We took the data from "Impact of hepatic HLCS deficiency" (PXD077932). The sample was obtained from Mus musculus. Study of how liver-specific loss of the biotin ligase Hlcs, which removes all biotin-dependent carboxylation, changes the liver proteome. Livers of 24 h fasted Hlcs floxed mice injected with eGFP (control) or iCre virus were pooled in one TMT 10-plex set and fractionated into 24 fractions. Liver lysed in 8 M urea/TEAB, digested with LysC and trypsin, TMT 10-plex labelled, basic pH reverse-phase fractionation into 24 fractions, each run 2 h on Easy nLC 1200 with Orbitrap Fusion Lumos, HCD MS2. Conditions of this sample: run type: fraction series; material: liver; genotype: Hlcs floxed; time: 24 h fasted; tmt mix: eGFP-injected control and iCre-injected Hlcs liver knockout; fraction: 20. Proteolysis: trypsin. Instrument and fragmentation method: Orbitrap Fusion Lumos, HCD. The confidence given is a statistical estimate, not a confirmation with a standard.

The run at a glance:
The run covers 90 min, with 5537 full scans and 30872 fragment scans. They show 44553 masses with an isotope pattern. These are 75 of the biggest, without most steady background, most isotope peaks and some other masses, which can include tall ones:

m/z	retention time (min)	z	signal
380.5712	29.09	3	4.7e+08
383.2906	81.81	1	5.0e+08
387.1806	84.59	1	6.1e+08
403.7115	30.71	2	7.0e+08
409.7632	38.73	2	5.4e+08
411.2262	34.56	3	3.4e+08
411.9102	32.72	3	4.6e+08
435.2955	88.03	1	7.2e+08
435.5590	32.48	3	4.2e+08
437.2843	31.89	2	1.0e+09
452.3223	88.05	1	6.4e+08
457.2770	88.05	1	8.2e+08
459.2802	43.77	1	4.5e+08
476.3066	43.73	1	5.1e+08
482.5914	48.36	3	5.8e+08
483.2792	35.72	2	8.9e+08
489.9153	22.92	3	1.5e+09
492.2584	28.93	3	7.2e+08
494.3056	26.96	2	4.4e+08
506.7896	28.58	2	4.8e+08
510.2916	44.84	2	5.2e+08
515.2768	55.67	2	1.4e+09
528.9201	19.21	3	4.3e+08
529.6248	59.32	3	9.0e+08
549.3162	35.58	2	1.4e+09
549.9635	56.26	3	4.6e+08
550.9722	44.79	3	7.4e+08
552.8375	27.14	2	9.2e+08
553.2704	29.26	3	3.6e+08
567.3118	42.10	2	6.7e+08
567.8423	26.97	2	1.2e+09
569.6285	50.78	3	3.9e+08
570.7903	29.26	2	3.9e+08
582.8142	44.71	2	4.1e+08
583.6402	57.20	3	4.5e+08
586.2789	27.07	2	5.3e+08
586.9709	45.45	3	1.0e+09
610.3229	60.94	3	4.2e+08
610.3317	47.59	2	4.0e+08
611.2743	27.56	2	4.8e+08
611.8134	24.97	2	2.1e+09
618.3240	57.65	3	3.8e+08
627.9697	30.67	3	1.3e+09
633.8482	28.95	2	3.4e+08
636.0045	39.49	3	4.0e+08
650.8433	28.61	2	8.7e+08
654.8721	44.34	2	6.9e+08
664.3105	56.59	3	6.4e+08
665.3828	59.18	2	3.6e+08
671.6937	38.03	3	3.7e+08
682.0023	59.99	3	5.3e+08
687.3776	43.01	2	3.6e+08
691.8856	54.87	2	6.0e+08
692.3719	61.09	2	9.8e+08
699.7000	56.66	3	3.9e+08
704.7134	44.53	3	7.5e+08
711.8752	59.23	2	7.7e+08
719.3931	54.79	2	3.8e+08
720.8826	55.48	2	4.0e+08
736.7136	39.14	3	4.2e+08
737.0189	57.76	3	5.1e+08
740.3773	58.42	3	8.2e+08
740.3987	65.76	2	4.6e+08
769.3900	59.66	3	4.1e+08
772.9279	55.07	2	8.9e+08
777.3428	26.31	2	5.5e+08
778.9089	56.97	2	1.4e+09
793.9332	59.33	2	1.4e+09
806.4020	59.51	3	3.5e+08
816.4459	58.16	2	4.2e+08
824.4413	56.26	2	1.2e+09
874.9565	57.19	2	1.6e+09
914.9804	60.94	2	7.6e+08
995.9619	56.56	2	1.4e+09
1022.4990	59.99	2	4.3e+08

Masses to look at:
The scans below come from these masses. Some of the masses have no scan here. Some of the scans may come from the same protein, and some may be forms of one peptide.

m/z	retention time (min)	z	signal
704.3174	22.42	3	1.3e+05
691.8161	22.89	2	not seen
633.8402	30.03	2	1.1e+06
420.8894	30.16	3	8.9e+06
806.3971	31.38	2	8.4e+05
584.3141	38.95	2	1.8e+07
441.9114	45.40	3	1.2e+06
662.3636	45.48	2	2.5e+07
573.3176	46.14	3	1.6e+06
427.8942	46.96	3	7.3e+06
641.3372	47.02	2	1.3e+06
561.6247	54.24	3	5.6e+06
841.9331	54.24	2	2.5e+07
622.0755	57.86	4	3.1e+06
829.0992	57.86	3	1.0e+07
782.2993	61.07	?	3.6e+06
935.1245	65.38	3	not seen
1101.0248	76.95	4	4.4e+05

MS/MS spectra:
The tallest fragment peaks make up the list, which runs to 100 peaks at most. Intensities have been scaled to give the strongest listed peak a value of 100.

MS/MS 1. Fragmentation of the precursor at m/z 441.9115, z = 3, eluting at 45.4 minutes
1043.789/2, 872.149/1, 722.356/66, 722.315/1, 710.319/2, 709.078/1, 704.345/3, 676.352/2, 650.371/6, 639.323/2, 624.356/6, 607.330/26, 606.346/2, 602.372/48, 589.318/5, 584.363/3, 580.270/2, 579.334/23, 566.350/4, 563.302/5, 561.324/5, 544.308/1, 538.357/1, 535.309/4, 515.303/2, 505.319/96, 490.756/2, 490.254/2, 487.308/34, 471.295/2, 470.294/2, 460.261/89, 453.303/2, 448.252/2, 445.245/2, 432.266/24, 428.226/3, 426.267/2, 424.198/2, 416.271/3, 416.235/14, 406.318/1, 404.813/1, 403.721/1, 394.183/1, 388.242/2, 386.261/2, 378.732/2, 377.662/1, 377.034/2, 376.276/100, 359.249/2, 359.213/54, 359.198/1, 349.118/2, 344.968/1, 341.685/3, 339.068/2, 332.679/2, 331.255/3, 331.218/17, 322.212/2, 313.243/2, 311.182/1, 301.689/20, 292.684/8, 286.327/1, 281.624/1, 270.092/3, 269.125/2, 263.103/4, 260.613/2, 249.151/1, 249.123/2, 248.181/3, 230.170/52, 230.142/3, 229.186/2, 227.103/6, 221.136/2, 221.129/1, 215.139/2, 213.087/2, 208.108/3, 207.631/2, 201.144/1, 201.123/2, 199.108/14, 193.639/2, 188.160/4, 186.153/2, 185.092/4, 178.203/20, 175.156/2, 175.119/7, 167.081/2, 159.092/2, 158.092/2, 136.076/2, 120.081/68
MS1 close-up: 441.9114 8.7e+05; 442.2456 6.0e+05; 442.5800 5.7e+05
Assigned peaks:
mz,ion
120.081,immonium F
185.092,int(DP-28)
199.108,int(PE-28)
213.087,int(DP)
221.129,int(TF-28)
227.103,int(PE)
230.170,whole tag
249.123,int(TF)
263.103,int(FD)
292.684,y3-18^2
301.689,y3^2
331.218,a1
359.213,b1
359.249,y1-17
376.276,y1
432.266,a2
460.261,b2
487.308,y2-18
505.319,y2
579.334,a3
584.363,y3-18
589.318,b3-18
602.372,y3
607.330,b3
704.345,b4-18
722.356,b4
Suggested sequence: [+229.1629]-ETFDPEK[+229.1629]
Est. probability: 95%
Source protein: Coatomer subunit alpha (Copa, Q8CIE6)

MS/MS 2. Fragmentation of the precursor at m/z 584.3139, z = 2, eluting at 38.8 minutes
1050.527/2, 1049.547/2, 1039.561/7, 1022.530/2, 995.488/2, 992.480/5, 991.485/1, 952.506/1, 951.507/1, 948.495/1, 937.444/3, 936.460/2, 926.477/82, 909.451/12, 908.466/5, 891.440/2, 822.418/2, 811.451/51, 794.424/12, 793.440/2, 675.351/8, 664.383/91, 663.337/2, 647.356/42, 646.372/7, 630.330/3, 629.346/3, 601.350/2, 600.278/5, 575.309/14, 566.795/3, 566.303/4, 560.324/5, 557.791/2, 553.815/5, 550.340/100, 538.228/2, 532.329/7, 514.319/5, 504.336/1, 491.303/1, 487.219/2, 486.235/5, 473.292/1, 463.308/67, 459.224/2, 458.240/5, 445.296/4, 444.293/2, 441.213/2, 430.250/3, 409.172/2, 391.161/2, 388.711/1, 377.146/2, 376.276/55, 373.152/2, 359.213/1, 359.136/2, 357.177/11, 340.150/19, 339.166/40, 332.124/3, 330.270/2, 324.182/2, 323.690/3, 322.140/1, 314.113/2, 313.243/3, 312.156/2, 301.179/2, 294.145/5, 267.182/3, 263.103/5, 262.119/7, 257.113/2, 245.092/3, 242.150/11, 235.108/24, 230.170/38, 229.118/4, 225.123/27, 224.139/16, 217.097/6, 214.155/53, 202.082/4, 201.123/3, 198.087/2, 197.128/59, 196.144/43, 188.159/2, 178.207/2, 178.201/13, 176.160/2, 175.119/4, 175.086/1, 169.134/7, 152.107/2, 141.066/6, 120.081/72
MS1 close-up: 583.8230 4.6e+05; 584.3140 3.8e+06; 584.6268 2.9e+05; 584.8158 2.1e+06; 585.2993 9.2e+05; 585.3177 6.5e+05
Assigned peaks:
mz,ion
120.081,immonium F
201.123,int(LD-28)
202.082,int(NS)
214.155,a2
224.139,b2-18
225.123,b2-17
229.118,int(LD)
230.170,whole tag
235.108,int(DF-28)
242.150,b2
262.119,int(FN)
263.103,int(DF)
323.690,y4-18^2
324.182,y4-17^2
339.166,b3-18
340.150,b3-17
357.177,b3
376.276,y1
377.146,int(DFN)
445.296,y2-18
463.308,y2
486.235,b4-18
487.219,b4-17
532.329,y3-18
550.340,y3
575.309,parent-18^2
600.278,b5-18
646.372,y4-18
647.356,y4-17
664.383,y4
793.440,y5-18
794.424,y5-17
811.451,y5
908.466,y6-18
909.451,y6-17
926.477,y6
1022.530,y7-17
1039.561,y7
Suggested sequence: QLDFNSSK[+229.1629]
Est. probability: 99%
Source protein: Coatomer subunit alpha (Copa, Q8CIE6)

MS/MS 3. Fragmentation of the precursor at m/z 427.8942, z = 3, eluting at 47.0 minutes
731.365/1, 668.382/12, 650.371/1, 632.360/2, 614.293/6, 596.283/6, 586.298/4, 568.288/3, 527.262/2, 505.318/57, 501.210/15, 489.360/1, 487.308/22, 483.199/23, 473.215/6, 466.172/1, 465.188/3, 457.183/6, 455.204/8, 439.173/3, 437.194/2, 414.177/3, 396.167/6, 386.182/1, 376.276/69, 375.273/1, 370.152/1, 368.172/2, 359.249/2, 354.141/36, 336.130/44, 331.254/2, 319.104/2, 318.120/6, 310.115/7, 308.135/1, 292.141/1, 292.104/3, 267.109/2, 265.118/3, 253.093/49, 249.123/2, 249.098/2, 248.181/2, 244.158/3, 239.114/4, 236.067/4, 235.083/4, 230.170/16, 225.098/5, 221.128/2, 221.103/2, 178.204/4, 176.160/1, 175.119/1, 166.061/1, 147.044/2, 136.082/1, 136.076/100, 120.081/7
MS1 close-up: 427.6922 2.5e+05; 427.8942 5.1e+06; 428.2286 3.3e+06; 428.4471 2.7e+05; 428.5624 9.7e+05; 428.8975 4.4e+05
Assigned peaks:
mz,ion
120.081,immonium F
136.076,immonium Y
221.103,int(HT-18)
221.128,int(TF-28)
225.098,a2
230.170,whole tag
235.083,b2-18
239.114,int(HT)
244.158,y2-18^2
249.123,int(TF)
253.093,b2
336.130,b3-18
354.141,b3
359.249,y1-17
368.172,int(HTF-18)
376.276,y1
386.182,int(HTF)
473.215,a4
483.199,b4-18
487.308,y2-18
501.210,b4
505.318,y2
586.298,a5
596.283,b5-18
614.293,b5
650.371,y3-18
668.382,y3
Suggested sequence: DHTFLYEK[+229.1629]
Est. probability: 99%
Source protein: Ergosterol biosynthetic protein 28 homolog (Erg28, Q9ERY9)

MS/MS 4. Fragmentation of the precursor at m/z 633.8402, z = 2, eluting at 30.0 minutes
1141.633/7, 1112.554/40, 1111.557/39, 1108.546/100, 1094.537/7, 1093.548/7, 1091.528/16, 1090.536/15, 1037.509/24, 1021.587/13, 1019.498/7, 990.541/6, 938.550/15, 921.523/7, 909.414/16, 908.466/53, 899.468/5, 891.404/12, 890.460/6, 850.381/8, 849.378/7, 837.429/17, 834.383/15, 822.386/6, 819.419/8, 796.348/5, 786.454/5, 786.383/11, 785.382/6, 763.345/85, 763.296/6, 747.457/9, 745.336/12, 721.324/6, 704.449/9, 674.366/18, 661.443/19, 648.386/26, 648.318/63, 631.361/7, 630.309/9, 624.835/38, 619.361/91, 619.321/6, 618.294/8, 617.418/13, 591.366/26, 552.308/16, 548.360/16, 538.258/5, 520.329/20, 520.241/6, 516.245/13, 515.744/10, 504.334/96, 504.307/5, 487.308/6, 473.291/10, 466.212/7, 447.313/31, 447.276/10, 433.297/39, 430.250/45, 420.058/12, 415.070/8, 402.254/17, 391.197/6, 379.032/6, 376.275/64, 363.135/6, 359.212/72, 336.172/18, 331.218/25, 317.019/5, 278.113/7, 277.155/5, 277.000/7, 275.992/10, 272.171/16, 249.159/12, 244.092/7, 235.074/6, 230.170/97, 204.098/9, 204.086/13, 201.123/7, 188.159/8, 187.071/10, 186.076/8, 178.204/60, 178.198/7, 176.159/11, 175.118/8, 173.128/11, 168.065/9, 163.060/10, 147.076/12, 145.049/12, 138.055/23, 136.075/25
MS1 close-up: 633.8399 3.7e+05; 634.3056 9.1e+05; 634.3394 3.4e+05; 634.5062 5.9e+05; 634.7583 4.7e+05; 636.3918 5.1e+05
Assigned peaks:
mz,ion
187.071,int(DA)
230.170,whole tag
244.092,int(DAG)
331.218,a1
359.212,b1
376.275,y1
402.254,a2
430.250,b2
433.297,y2
487.308,y3-17
504.334,y3
619.361,y4
624.835,parent-18^2
630.309,b3-18
648.318,b3
745.336,b4-18
763.345,b4
819.419,y5-18
834.383,b5
837.429,y5
890.460,y6-18
891.404,b6
908.466,y6
Suggested sequence: [+229.1629]-EAW[+31.9898]DAGK[+229.1629]
Est. probability: 90%
Source protein: Acetyl-CoA acetyltransferase, mitochondrial (Acat1, Q8QZT1)

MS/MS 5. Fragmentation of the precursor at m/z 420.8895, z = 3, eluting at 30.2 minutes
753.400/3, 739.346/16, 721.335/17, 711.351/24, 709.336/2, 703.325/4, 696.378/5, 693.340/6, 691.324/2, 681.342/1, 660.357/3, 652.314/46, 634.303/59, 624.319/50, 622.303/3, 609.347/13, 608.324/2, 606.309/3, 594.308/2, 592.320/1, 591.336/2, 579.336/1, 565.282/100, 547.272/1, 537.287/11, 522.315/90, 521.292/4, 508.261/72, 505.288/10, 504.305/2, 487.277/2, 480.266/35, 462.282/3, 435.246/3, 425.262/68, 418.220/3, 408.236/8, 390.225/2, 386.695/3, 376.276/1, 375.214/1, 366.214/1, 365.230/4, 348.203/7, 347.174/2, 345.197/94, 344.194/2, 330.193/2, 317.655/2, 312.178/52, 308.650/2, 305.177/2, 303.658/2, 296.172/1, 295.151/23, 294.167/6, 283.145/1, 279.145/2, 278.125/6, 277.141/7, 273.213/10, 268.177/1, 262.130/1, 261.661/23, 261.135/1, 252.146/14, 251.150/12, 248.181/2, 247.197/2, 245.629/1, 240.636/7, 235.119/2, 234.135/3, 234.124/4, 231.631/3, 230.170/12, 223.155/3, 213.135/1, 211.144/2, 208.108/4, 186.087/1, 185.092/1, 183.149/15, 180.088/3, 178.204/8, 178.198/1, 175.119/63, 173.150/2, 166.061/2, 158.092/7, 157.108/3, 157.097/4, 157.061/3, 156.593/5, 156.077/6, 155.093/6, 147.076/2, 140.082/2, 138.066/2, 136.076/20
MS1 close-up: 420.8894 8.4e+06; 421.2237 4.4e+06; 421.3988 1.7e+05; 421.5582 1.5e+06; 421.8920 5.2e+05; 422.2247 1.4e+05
Assigned peaks:
mz,ion
136.076,immonium Y
156.593,y2^2
157.097,int(SP-28)
157.108,y1-18
158.092,y1-17
175.119,y1
183.149,int(PL-28)
185.092,int(SP)
211.144,int(PL)
213.135,y3^2
223.155,int(LH-28)
230.170,whole tag
251.150,int(LH)
261.661,y4^2
294.167,y2-18
295.151,y2-17
296.172,y5-18^2
305.177,y5^2
312.178,y2
345.197,b1
348.203,int(PLH)
408.236,y3-17
425.262,y3
480.266,a2
504.305,y4-18
505.288,y4-17
508.261,b2
522.315,y4
537.287,a3
547.272,b3-18
565.282,b3
591.336,y5-18
592.320,y5-17
609.347,y5
624.319,a4
634.303,b4-18
652.314,b4
696.378,y6
711.351,a5
721.335,b5-18
739.346,b5
753.400,y7
Suggested sequence: [+229.1629]-DYGSSPLHR
Est. probability: 99%
Source protein: Polypyrimidine tract-binding protein 1 (Ptbp1, P17225)

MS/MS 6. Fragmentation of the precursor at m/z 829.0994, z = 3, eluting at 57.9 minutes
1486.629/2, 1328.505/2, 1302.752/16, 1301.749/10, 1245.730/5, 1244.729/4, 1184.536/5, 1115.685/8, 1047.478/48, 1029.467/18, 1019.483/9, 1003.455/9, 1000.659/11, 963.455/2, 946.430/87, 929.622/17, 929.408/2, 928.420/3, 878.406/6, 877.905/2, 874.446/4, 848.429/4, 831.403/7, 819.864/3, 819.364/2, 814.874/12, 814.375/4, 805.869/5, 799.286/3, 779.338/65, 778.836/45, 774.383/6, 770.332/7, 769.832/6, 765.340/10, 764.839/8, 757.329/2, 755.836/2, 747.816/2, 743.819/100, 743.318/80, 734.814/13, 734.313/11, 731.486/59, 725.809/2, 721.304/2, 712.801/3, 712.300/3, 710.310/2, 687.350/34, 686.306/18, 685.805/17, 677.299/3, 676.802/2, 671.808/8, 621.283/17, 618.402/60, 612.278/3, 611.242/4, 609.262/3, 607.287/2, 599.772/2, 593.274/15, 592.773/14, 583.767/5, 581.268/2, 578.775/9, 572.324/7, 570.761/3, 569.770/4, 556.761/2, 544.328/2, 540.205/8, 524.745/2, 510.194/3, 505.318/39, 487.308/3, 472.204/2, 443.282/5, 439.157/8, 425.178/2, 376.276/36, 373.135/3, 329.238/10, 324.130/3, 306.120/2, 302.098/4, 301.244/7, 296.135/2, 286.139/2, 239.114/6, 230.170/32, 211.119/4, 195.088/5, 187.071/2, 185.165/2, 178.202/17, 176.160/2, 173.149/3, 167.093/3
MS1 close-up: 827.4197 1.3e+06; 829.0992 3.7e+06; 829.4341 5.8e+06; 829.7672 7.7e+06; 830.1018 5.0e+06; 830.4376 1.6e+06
Assigned peaks:
mz,ion
167.093,int(HG-28)
187.071,int(GE)
195.088,int(HG)
211.119,int(TH-28)
230.170,whole tag
239.114,int(TH)
286.139,int(DAV)
296.135,int(THG)
301.244,a1
302.098,int(GED)
306.120,int(HGE-18)
324.130,int(HGE)
329.238,b1
373.135,int(GEDA)
376.276,y1
425.178,int(THGE)
439.157,int(HGED)
443.282,b2
487.308,y2-18
505.318,y2
544.328,a3
572.324,b3
583.767,b9-18^2
592.773,b9^2
593.274,b9^2 13C
612.278,b10-18^2
618.402,y3
621.283,b10^2
676.802,b11-18^2
685.805,b11^2
686.306,b11^2 13C
687.350,b4
731.486,y4
734.313,b12-18^2
734.814,b12-18^2 13C
743.318,b12^2
743.819,b12^2 13C
769.832,b13-18^2
770.332,b13-18^2 13C
774.383,b5
778.836,b13^2
779.338,b13^2 13C
814.375,b6-17
819.364,b14-18^2
819.864,b14-17^2
831.403,b6
877.905,b15^2
928.420,b7-18
929.408,b7-17
929.622,y6
946.430,b7
1000.659,y7
1019.483,a8
1029.467,b8-18
1047.478,b8
1115.685,y8
1184.536,b9
1244.729,y9
1245.730,y9 13C
1301.749,y10
1302.752,y10 13C
Suggested sequence: [+229.1629]-VNEDSGDTHGEDAVVILEK[+229.1629]
Est. probability: 99%
Source protein: m7GpppX diphosphatase (Dcps, Q9DAR7)

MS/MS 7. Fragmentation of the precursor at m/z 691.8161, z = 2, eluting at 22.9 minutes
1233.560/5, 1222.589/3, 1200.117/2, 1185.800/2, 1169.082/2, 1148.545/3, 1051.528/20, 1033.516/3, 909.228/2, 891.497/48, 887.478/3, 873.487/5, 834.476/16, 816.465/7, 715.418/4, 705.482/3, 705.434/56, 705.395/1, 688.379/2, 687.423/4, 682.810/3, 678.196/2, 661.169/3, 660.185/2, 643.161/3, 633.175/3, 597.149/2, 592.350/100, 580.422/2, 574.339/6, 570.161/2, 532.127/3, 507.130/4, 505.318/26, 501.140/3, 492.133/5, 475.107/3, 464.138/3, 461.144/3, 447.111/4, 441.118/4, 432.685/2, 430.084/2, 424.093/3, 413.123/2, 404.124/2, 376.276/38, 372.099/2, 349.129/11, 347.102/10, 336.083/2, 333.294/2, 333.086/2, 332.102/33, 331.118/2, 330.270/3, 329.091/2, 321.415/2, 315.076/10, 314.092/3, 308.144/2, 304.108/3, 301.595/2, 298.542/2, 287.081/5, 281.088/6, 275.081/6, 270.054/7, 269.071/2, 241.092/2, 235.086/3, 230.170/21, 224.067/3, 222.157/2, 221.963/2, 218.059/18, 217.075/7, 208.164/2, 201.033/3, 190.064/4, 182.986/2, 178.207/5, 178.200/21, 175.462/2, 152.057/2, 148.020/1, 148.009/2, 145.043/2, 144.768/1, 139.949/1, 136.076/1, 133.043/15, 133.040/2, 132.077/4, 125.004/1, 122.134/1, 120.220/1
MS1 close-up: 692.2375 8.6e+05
Assigned peaks:
mz,ion
133.043,a1
190.064,a2
218.059,b2
230.170,whole tag
275.081,int(NC[+57.0215])
304.108,a3
314.092,b3-18
315.076,b3-17
329.091,int(C[+57.0215]GE-18)
332.102,b3
347.102,int(C[+57.0215]GE)
376.276,y1
461.144,int(NC[+57.0215]GE)
464.138,a4
475.107,b4-17
492.133,b4
505.318,y2
532.127,b5-17
574.339,y3-18
592.350,y3
660.185,b6-18
661.169,b6-17
678.196,b6
682.810,parent-18^2
687.423,y4-18
705.434,y4
816.465,y5-18
834.476,y5
873.487,y6-18
891.497,y6
1033.516,y7-18
1051.528,y7
1148.545,y8-17
1222.589,y9
Suggested sequence: C[+57.0215]GNC[+57.0215]GEISEK[+229.1629]
Est. probability: 99%
Source protein: CXXC motif containing zinc binding protein (Czib, Q8BHG2)

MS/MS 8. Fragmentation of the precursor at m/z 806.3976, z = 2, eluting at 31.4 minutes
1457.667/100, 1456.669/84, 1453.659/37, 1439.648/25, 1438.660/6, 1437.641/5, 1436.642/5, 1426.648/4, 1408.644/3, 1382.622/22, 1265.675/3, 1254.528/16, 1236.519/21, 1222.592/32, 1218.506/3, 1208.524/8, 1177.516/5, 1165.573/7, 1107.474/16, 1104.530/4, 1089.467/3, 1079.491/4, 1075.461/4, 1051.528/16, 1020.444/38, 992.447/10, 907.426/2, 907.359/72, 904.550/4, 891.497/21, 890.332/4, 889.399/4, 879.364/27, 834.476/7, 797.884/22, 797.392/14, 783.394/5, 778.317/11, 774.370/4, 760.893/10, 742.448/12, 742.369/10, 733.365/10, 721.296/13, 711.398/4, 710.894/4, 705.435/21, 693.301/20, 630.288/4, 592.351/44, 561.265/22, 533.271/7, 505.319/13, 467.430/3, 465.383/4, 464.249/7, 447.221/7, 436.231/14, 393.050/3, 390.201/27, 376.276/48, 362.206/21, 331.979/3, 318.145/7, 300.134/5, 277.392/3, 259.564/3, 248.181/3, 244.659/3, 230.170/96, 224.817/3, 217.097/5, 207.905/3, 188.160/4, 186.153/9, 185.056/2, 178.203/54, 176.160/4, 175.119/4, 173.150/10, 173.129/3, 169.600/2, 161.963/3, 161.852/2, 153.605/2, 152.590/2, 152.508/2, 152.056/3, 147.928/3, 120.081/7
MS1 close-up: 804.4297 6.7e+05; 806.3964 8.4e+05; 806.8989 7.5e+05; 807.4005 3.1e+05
Relative to scan 7, the neutral mass is about 229.16 Da heavier. Shared peaks include scan 7's y1, y2, y3, y4, y5, y6, y7 and y9. Shifted by that mass: scan 7's b2 to 447.221, b3 to 561.265, b4 to 721.296, b6 to 907.359.
Assigned peaks:
mz,ion
230.170,whole tag
362.206,a1
376.276,y1
390.201,b1
447.221,b2
505.319,y2
533.271,a3
561.265,b3
592.351,y3
693.301,a4
705.435,y4
721.296,b4
778.317,b5
797.392,parent-18^2
797.884,parent-17^2
834.476,y5
879.364,a6
890.332,b6-17
891.497,y6
907.359,b6
992.447,a7
1020.444,b7
1051.528,y7
1089.467,b8-18
1107.474,b8
1165.573,y8
1208.524,a9
1218.506,b9-18
1222.592,y9
1236.519,b9
Suggested sequence: [+229.1629]-C[+57.0215]GNC[+57.0215]GEISEK[+229.1629]
Est. probability: 99%
Source protein: CXXC motif containing zinc binding protein (Czib, Q8BHG2)

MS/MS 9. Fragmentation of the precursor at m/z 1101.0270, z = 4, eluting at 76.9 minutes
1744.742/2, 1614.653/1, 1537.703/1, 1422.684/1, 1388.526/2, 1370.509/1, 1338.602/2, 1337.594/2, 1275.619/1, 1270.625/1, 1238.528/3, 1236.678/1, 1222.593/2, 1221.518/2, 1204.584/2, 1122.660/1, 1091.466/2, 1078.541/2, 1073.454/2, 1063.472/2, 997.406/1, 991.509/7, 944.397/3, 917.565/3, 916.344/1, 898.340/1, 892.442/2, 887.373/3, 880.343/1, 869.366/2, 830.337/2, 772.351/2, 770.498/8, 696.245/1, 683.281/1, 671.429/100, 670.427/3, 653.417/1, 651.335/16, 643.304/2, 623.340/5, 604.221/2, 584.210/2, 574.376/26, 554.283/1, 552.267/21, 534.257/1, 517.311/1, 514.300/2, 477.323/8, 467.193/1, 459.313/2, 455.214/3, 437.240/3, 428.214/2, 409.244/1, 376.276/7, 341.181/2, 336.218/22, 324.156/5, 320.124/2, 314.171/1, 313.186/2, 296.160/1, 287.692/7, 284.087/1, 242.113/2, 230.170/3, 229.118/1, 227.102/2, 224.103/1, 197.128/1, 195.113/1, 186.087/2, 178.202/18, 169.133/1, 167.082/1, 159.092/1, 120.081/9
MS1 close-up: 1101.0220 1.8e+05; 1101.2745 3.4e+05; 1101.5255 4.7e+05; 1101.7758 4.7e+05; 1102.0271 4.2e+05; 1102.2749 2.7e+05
Assigned peaks:
mz,ion
120.081,immonium F
159.092,immonium W
169.133,int(VP-28)
186.087,b2
195.113,int(PP)
197.128,int(VP)
224.103,int(PSG-18)
227.102,int(PE)
229.118,int(VE)
230.170,whole tag
242.113,int(PSG)
287.692,y3^2
296.160,int(PPT)
320.124,int(DGF)
324.156,int(PPE)
336.218,y4^2
341.181,int(VPSG)
376.276,y1
428.214,int(PSGVS)
437.240,int(ELPP)
455.214,int(PELD)
459.313,y2-18
467.193,int(DGFF)
477.323,y2
552.267,int(PPELD)
554.283,int(PELDV)
574.376,y3
651.335,int(PPELDV)
653.417,y4-18
671.429,y4
770.498,y5
898.340,b9-18
916.344,b9
917.565,y6
997.406,b10-18
1236.678,y9
1370.509,b13-18
1388.526,b13
Suggested sequence: GQEEGGGWDVEEDLELPPELDVPSGVSGSAEDGFFVPPTK[+229.1629]
Est. probability: 90%
Source protein: Coatomer subunit alpha (Copa, Q8CIE6)

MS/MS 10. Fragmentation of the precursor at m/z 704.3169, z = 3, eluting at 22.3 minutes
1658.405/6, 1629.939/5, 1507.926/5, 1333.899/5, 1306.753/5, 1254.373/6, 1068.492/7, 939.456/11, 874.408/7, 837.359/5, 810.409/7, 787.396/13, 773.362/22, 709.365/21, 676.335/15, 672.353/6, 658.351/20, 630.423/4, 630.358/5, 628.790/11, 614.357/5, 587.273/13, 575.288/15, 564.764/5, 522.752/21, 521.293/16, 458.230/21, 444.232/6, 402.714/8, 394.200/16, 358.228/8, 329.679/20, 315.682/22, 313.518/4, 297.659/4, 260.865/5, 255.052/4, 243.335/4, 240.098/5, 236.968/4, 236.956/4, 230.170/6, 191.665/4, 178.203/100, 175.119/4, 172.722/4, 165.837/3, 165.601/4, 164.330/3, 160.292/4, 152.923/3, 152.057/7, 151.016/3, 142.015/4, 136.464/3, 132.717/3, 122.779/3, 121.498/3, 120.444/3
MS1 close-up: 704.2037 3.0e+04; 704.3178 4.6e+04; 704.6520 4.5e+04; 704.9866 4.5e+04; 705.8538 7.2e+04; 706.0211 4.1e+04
Assigned peaks:
mz,ion
175.119,y1
230.170,whole tag
329.679,b3^2
358.228,b1
394.200,b4^2
458.230,b5^2
521.293,b2
522.752,b6^2
587.273,b7^2
628.790,b8-18^2
630.358,a3
658.351,b3
773.362,y7-64
787.396,b4
837.359,y7
874.408,y8-64
Suggested sequence: [+229.1629]-QYHEQEETPEM[+15.9949]M[+15.9949]AAR
Est. probability: 99%
Source protein: Epidermal growth factor receptor kinase substrate 8 (Eps8, Q08509)

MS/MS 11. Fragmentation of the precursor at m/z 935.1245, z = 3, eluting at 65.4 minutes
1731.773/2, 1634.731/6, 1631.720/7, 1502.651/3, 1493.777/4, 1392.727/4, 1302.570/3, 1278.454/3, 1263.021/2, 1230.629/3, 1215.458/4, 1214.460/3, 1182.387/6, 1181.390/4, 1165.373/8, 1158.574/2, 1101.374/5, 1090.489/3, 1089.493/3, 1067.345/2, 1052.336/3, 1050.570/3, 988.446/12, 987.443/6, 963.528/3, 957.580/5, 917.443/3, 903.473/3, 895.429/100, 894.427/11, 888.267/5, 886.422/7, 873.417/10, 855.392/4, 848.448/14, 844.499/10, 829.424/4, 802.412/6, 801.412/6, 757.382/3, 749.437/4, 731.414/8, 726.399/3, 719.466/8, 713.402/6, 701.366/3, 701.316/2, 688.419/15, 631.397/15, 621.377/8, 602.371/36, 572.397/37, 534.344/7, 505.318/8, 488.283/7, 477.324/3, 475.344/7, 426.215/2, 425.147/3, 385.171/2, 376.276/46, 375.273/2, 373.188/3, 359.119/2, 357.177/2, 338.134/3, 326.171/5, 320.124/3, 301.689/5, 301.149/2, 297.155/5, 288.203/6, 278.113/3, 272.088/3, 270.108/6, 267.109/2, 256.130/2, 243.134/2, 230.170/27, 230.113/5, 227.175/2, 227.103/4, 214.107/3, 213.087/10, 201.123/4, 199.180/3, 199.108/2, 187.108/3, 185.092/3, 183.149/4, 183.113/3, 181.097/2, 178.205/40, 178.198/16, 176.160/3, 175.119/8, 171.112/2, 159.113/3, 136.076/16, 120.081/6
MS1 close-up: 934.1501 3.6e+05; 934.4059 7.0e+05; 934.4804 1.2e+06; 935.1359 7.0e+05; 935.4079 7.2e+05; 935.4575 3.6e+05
Assigned peaks: no assignments
Suggested sequence: not identified

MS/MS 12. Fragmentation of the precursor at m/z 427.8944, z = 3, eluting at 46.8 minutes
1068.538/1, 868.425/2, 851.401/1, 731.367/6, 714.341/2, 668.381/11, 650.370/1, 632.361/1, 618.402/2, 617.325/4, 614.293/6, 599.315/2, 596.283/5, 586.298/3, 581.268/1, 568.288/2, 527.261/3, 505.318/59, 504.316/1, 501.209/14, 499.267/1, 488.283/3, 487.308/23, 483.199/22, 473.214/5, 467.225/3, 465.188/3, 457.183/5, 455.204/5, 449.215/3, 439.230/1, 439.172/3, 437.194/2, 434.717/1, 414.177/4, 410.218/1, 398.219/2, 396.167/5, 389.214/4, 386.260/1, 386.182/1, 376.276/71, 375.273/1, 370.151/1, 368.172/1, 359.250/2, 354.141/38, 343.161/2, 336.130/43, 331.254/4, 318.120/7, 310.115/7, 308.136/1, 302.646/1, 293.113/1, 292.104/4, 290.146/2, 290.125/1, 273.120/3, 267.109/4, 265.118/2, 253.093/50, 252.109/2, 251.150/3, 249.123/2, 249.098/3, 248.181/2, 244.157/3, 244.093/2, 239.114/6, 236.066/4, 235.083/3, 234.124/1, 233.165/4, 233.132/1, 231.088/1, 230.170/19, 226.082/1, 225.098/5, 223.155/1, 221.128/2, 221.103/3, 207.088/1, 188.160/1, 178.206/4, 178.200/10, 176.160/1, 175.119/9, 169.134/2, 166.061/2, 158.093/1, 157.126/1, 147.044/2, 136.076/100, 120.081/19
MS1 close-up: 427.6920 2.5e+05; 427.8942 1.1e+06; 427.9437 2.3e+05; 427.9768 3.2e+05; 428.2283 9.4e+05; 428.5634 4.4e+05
The same precursor as scan 3 and at about the same time. The peaks in common include that scan's b2, b3, b4, b5, y1, y2 and y3.
Assigned peaks:
mz,ion
120.081,immonium F
136.076,immonium Y
221.103,int(HT-18)
221.128,int(TF-28)
225.098,a2
230.170,whole tag
235.083,b2-18
239.114,int(HT)
244.157,y2-18^2
249.123,int(TF)
253.093,b2
265.118,int(YE-28)
293.113,int(YE)
336.130,b3-18
354.141,b3
359.250,y1-17
368.172,int(HTF-18)
376.276,y1
386.182,int(HTF)
473.214,a4
483.199,b4-18
487.308,y2-18
499.267,int(HTFL)
501.209,b4
505.318,y2
586.298,a5
596.283,b5-18
614.293,b5
650.370,y3-18
668.381,y3
Suggested sequence: DHTFLYEK[+229.1629]
Est. probability: 99%
Source protein: Ergosterol biosynthetic protein 28 homolog (Erg28, Q9ERY9)

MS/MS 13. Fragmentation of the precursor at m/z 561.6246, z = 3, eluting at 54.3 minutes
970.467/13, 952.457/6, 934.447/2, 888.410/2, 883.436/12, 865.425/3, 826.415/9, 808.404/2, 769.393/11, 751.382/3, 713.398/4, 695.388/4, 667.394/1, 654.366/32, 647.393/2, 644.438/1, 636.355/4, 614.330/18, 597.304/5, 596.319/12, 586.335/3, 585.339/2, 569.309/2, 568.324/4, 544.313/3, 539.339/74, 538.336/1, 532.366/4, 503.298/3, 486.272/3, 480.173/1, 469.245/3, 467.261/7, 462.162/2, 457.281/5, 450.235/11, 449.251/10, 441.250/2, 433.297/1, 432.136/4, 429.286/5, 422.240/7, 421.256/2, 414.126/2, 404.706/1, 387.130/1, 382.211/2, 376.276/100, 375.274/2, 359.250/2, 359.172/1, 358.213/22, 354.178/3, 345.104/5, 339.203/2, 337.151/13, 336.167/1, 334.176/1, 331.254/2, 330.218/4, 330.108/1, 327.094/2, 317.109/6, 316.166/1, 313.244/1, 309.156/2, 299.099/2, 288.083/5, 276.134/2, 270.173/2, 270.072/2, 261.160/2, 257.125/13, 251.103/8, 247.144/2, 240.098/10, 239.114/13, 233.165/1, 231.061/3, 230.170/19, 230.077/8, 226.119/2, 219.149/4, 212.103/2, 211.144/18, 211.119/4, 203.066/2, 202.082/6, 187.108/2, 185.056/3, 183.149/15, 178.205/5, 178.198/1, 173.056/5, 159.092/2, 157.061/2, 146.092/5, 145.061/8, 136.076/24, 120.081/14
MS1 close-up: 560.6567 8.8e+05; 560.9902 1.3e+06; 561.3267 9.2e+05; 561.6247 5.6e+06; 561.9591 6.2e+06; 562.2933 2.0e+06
Assigned peaks:
mz,ion
120.081,immonium F
136.076,immonium Y
145.061,int(SG)
173.056,int(GD)
183.149,int(PL-28)
187.108,int(VS)
202.082,int(SGG)
203.066,int(DD-28)
211.144,int(PL)
219.149,int(FV-28)
226.119,int(QP)
230.077,int(GGD)
230.170,whole tag
231.061,int(DD)
233.165,int(LF-28)
239.114,b2-18
240.098,b2-17
247.144,int(FV)
257.125,b2
261.160,int(LF)
270.173,y2^2
288.083,int(GDD)
316.166,int(FVS-18)
317.109,int(SGGD)
334.176,int(FVS)
336.167,b3-18
337.151,b3-17
339.203,int(QPL)
345.104,int(GGDD)
354.178,b3
358.213,int(PLF)
359.250,y1-17
376.276,y1
404.706,y5-18^2
449.251,b4-18
450.235,b4-17
457.281,int(PLFV)
467.261,b4
486.272,int(QPLF)
539.339,y2
544.313,int(PLFVS)
586.335,a5
596.319,b5-18
597.304,b5-17
614.330,b5
636.355,y3-18
654.366,y3
695.388,b6-18
713.398,b6
751.382,y4-18
769.393,y4
808.404,y5-18
826.415,y5
865.425,y6-18
883.436,y6
952.457,y7-18
970.467,y7
Suggested sequence: QQPLFVSGGDDYK[+229.1629]
Est. probability: 99%
Source protein: Coatomer subunit alpha (Copa, Q8CIE6)

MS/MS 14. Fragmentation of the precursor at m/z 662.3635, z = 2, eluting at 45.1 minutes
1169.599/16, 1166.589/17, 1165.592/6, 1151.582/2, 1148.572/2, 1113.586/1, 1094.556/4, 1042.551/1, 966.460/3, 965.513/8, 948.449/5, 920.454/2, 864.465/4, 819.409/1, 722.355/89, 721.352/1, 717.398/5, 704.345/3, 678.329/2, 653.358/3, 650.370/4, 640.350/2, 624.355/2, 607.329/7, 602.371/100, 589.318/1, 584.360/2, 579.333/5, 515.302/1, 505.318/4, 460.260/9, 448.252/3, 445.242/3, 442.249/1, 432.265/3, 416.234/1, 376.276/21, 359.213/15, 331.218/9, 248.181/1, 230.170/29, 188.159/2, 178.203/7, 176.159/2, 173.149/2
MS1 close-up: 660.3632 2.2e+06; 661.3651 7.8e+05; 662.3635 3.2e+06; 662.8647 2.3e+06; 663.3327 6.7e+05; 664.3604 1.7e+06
Same neutral mass as scan 1, in a different charge state and at about the same time. Recurring here: scan 1's b1, b2, b3, b4, y1, y2 and y3.
Assigned peaks:
mz,ion
230.170,whole tag
331.218,a1
359.213,b1
376.276,y1
432.265,a2
442.249,b2-18
460.260,b2
505.318,y2
579.333,a3
584.360,y3-18
589.318,b3-18
602.371,y3
607.329,b3
653.358,parent-18^2
704.345,b4-18
717.398,y4
722.355,b4
819.409,b5
864.465,y5
920.454,a6
948.449,b6
965.513,y6
Suggested sequence: [+229.1629]-ETFDPEK[+229.1629]
Est. probability: 99%
Source protein: Coatomer subunit alpha (Copa, Q8CIE6)

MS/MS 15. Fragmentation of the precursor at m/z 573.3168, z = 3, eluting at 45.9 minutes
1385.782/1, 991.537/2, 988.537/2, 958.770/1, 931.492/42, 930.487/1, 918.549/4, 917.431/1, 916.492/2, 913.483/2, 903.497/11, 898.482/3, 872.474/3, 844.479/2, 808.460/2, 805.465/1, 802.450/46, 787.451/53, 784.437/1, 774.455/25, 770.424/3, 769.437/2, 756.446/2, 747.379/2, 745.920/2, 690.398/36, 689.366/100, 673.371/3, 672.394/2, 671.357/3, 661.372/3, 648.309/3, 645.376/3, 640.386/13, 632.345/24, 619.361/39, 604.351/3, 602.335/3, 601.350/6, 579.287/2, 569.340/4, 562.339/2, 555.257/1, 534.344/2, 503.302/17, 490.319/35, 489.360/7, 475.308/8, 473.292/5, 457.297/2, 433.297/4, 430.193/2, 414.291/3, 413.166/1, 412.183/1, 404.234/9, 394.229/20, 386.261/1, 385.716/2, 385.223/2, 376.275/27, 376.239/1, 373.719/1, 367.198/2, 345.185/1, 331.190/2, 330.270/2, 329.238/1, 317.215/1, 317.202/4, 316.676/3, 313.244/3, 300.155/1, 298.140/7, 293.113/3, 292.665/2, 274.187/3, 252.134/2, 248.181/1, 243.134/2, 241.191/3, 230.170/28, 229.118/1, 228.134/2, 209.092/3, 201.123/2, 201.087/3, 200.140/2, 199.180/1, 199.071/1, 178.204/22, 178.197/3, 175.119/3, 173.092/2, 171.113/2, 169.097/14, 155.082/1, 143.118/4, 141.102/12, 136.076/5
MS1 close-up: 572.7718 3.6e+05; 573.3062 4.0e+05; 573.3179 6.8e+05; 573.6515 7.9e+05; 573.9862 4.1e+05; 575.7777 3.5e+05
Assigned peaks:
mz,ion
141.102,int(PA-28)
143.118,int(GL-28)
169.097,int(PA)
171.113,int(GL)
173.092,int(AE-28)
201.087,int(AE)
201.123,int(VE-28)
229.118,int(VE)
230.170,whole tag
243.134,int(LE)
298.140,int(EPA)
300.155,int(EGL)
317.202,b1
376.239,a2
376.275,y1
385.223,y5-18^2
385.716,y5-17^2
394.229,y5^2
404.234,b2
412.183,int(PAEN)
473.292,y2-17
475.308,a3
490.319,y2
503.302,b3
601.350,y3-18
602.335,y3-17
604.351,a4
619.361,y3
632.345,b4
661.372,a5
671.357,b5-18
672.394,y4-18
673.371,y4-17
689.366,b5
690.398,y4
769.437,y5-18
770.424,y5-17
774.455,a6
784.437,b6-18
787.451,y5
802.450,b6
898.482,y6-18
903.497,a7
913.483,b7-18
916.492,y6
931.492,b7
Suggested sequence: [+229.1629]-SSVEGLEPAENK[+229.1629]
Est. probability: 99%
Source protein: Signal recognition particle 14 kDa protein (Srp14, P16254)

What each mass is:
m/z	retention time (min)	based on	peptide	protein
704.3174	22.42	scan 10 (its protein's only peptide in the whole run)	[+229.1629]-QYHEQEETPEM[+15.9949]M[+15.9949]AAR	Eps8 (rests on one peptide)
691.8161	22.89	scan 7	C[+57.0215]GNC[+57.0215]GEISEK[+229.1629]	Czib
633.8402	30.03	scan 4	[+229.1629]-EAW[+31.9898]DAGK[+229.1629]	Acat1
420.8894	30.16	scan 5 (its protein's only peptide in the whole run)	[+229.1629]-DYGSSPLHR	Ptbp1 (rests on one peptide)
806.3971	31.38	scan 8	[+229.1629]-C[+57.0215]GNC[+57.0215]GEISEK[+229.1629]	Czib
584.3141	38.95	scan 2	QLDFNSSK[+229.1629]	Copa
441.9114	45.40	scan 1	[+229.1629]-ETFDPEK[+229.1629]	Copa
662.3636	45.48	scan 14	[+229.1629]-ETFDPEK[+229.1629]	Copa
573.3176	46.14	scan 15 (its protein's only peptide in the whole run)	[+229.1629]-SSVEGLEPAENK[+229.1629]	Srp14 (rests on one peptide)
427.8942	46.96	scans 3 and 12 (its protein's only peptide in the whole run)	DHTFLYEK[+229.1629]	Erg28 (rests on one peptide)
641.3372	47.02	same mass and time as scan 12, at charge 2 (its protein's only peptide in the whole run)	DHTFLYEK[+229.1629]	Erg28 (rests on one peptide)
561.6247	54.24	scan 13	QQPLFVSGGDDYK[+229.1629]	Copa
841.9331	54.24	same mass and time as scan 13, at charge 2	QQPLFVSGGDDYK[+229.1629]	Copa
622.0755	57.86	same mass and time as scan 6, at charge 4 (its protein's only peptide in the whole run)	[+229.1629]-VNEDSGDTHGEDAVVILEK[+229.1629]	Dcps (rests on one peptide)
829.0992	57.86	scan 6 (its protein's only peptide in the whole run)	[+229.1629]-VNEDSGDTHGEDAVVILEK[+229.1629]	Dcps (rests on one peptide)
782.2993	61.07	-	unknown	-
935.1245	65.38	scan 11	unknown	-
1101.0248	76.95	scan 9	GQEEGGGWDVEEDLELPPELDVPSGVSGSAEDGFFVPPTK[+229.1629]	Copa

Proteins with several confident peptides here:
- Scans 1, 2, 9, 13 and 14: 4 peptides of Coatomer subunit alpha (Copa, Q8CIE6). These scans cover residues 62-74, 343-350, 776-782 and 873-912 of its 1224 residues.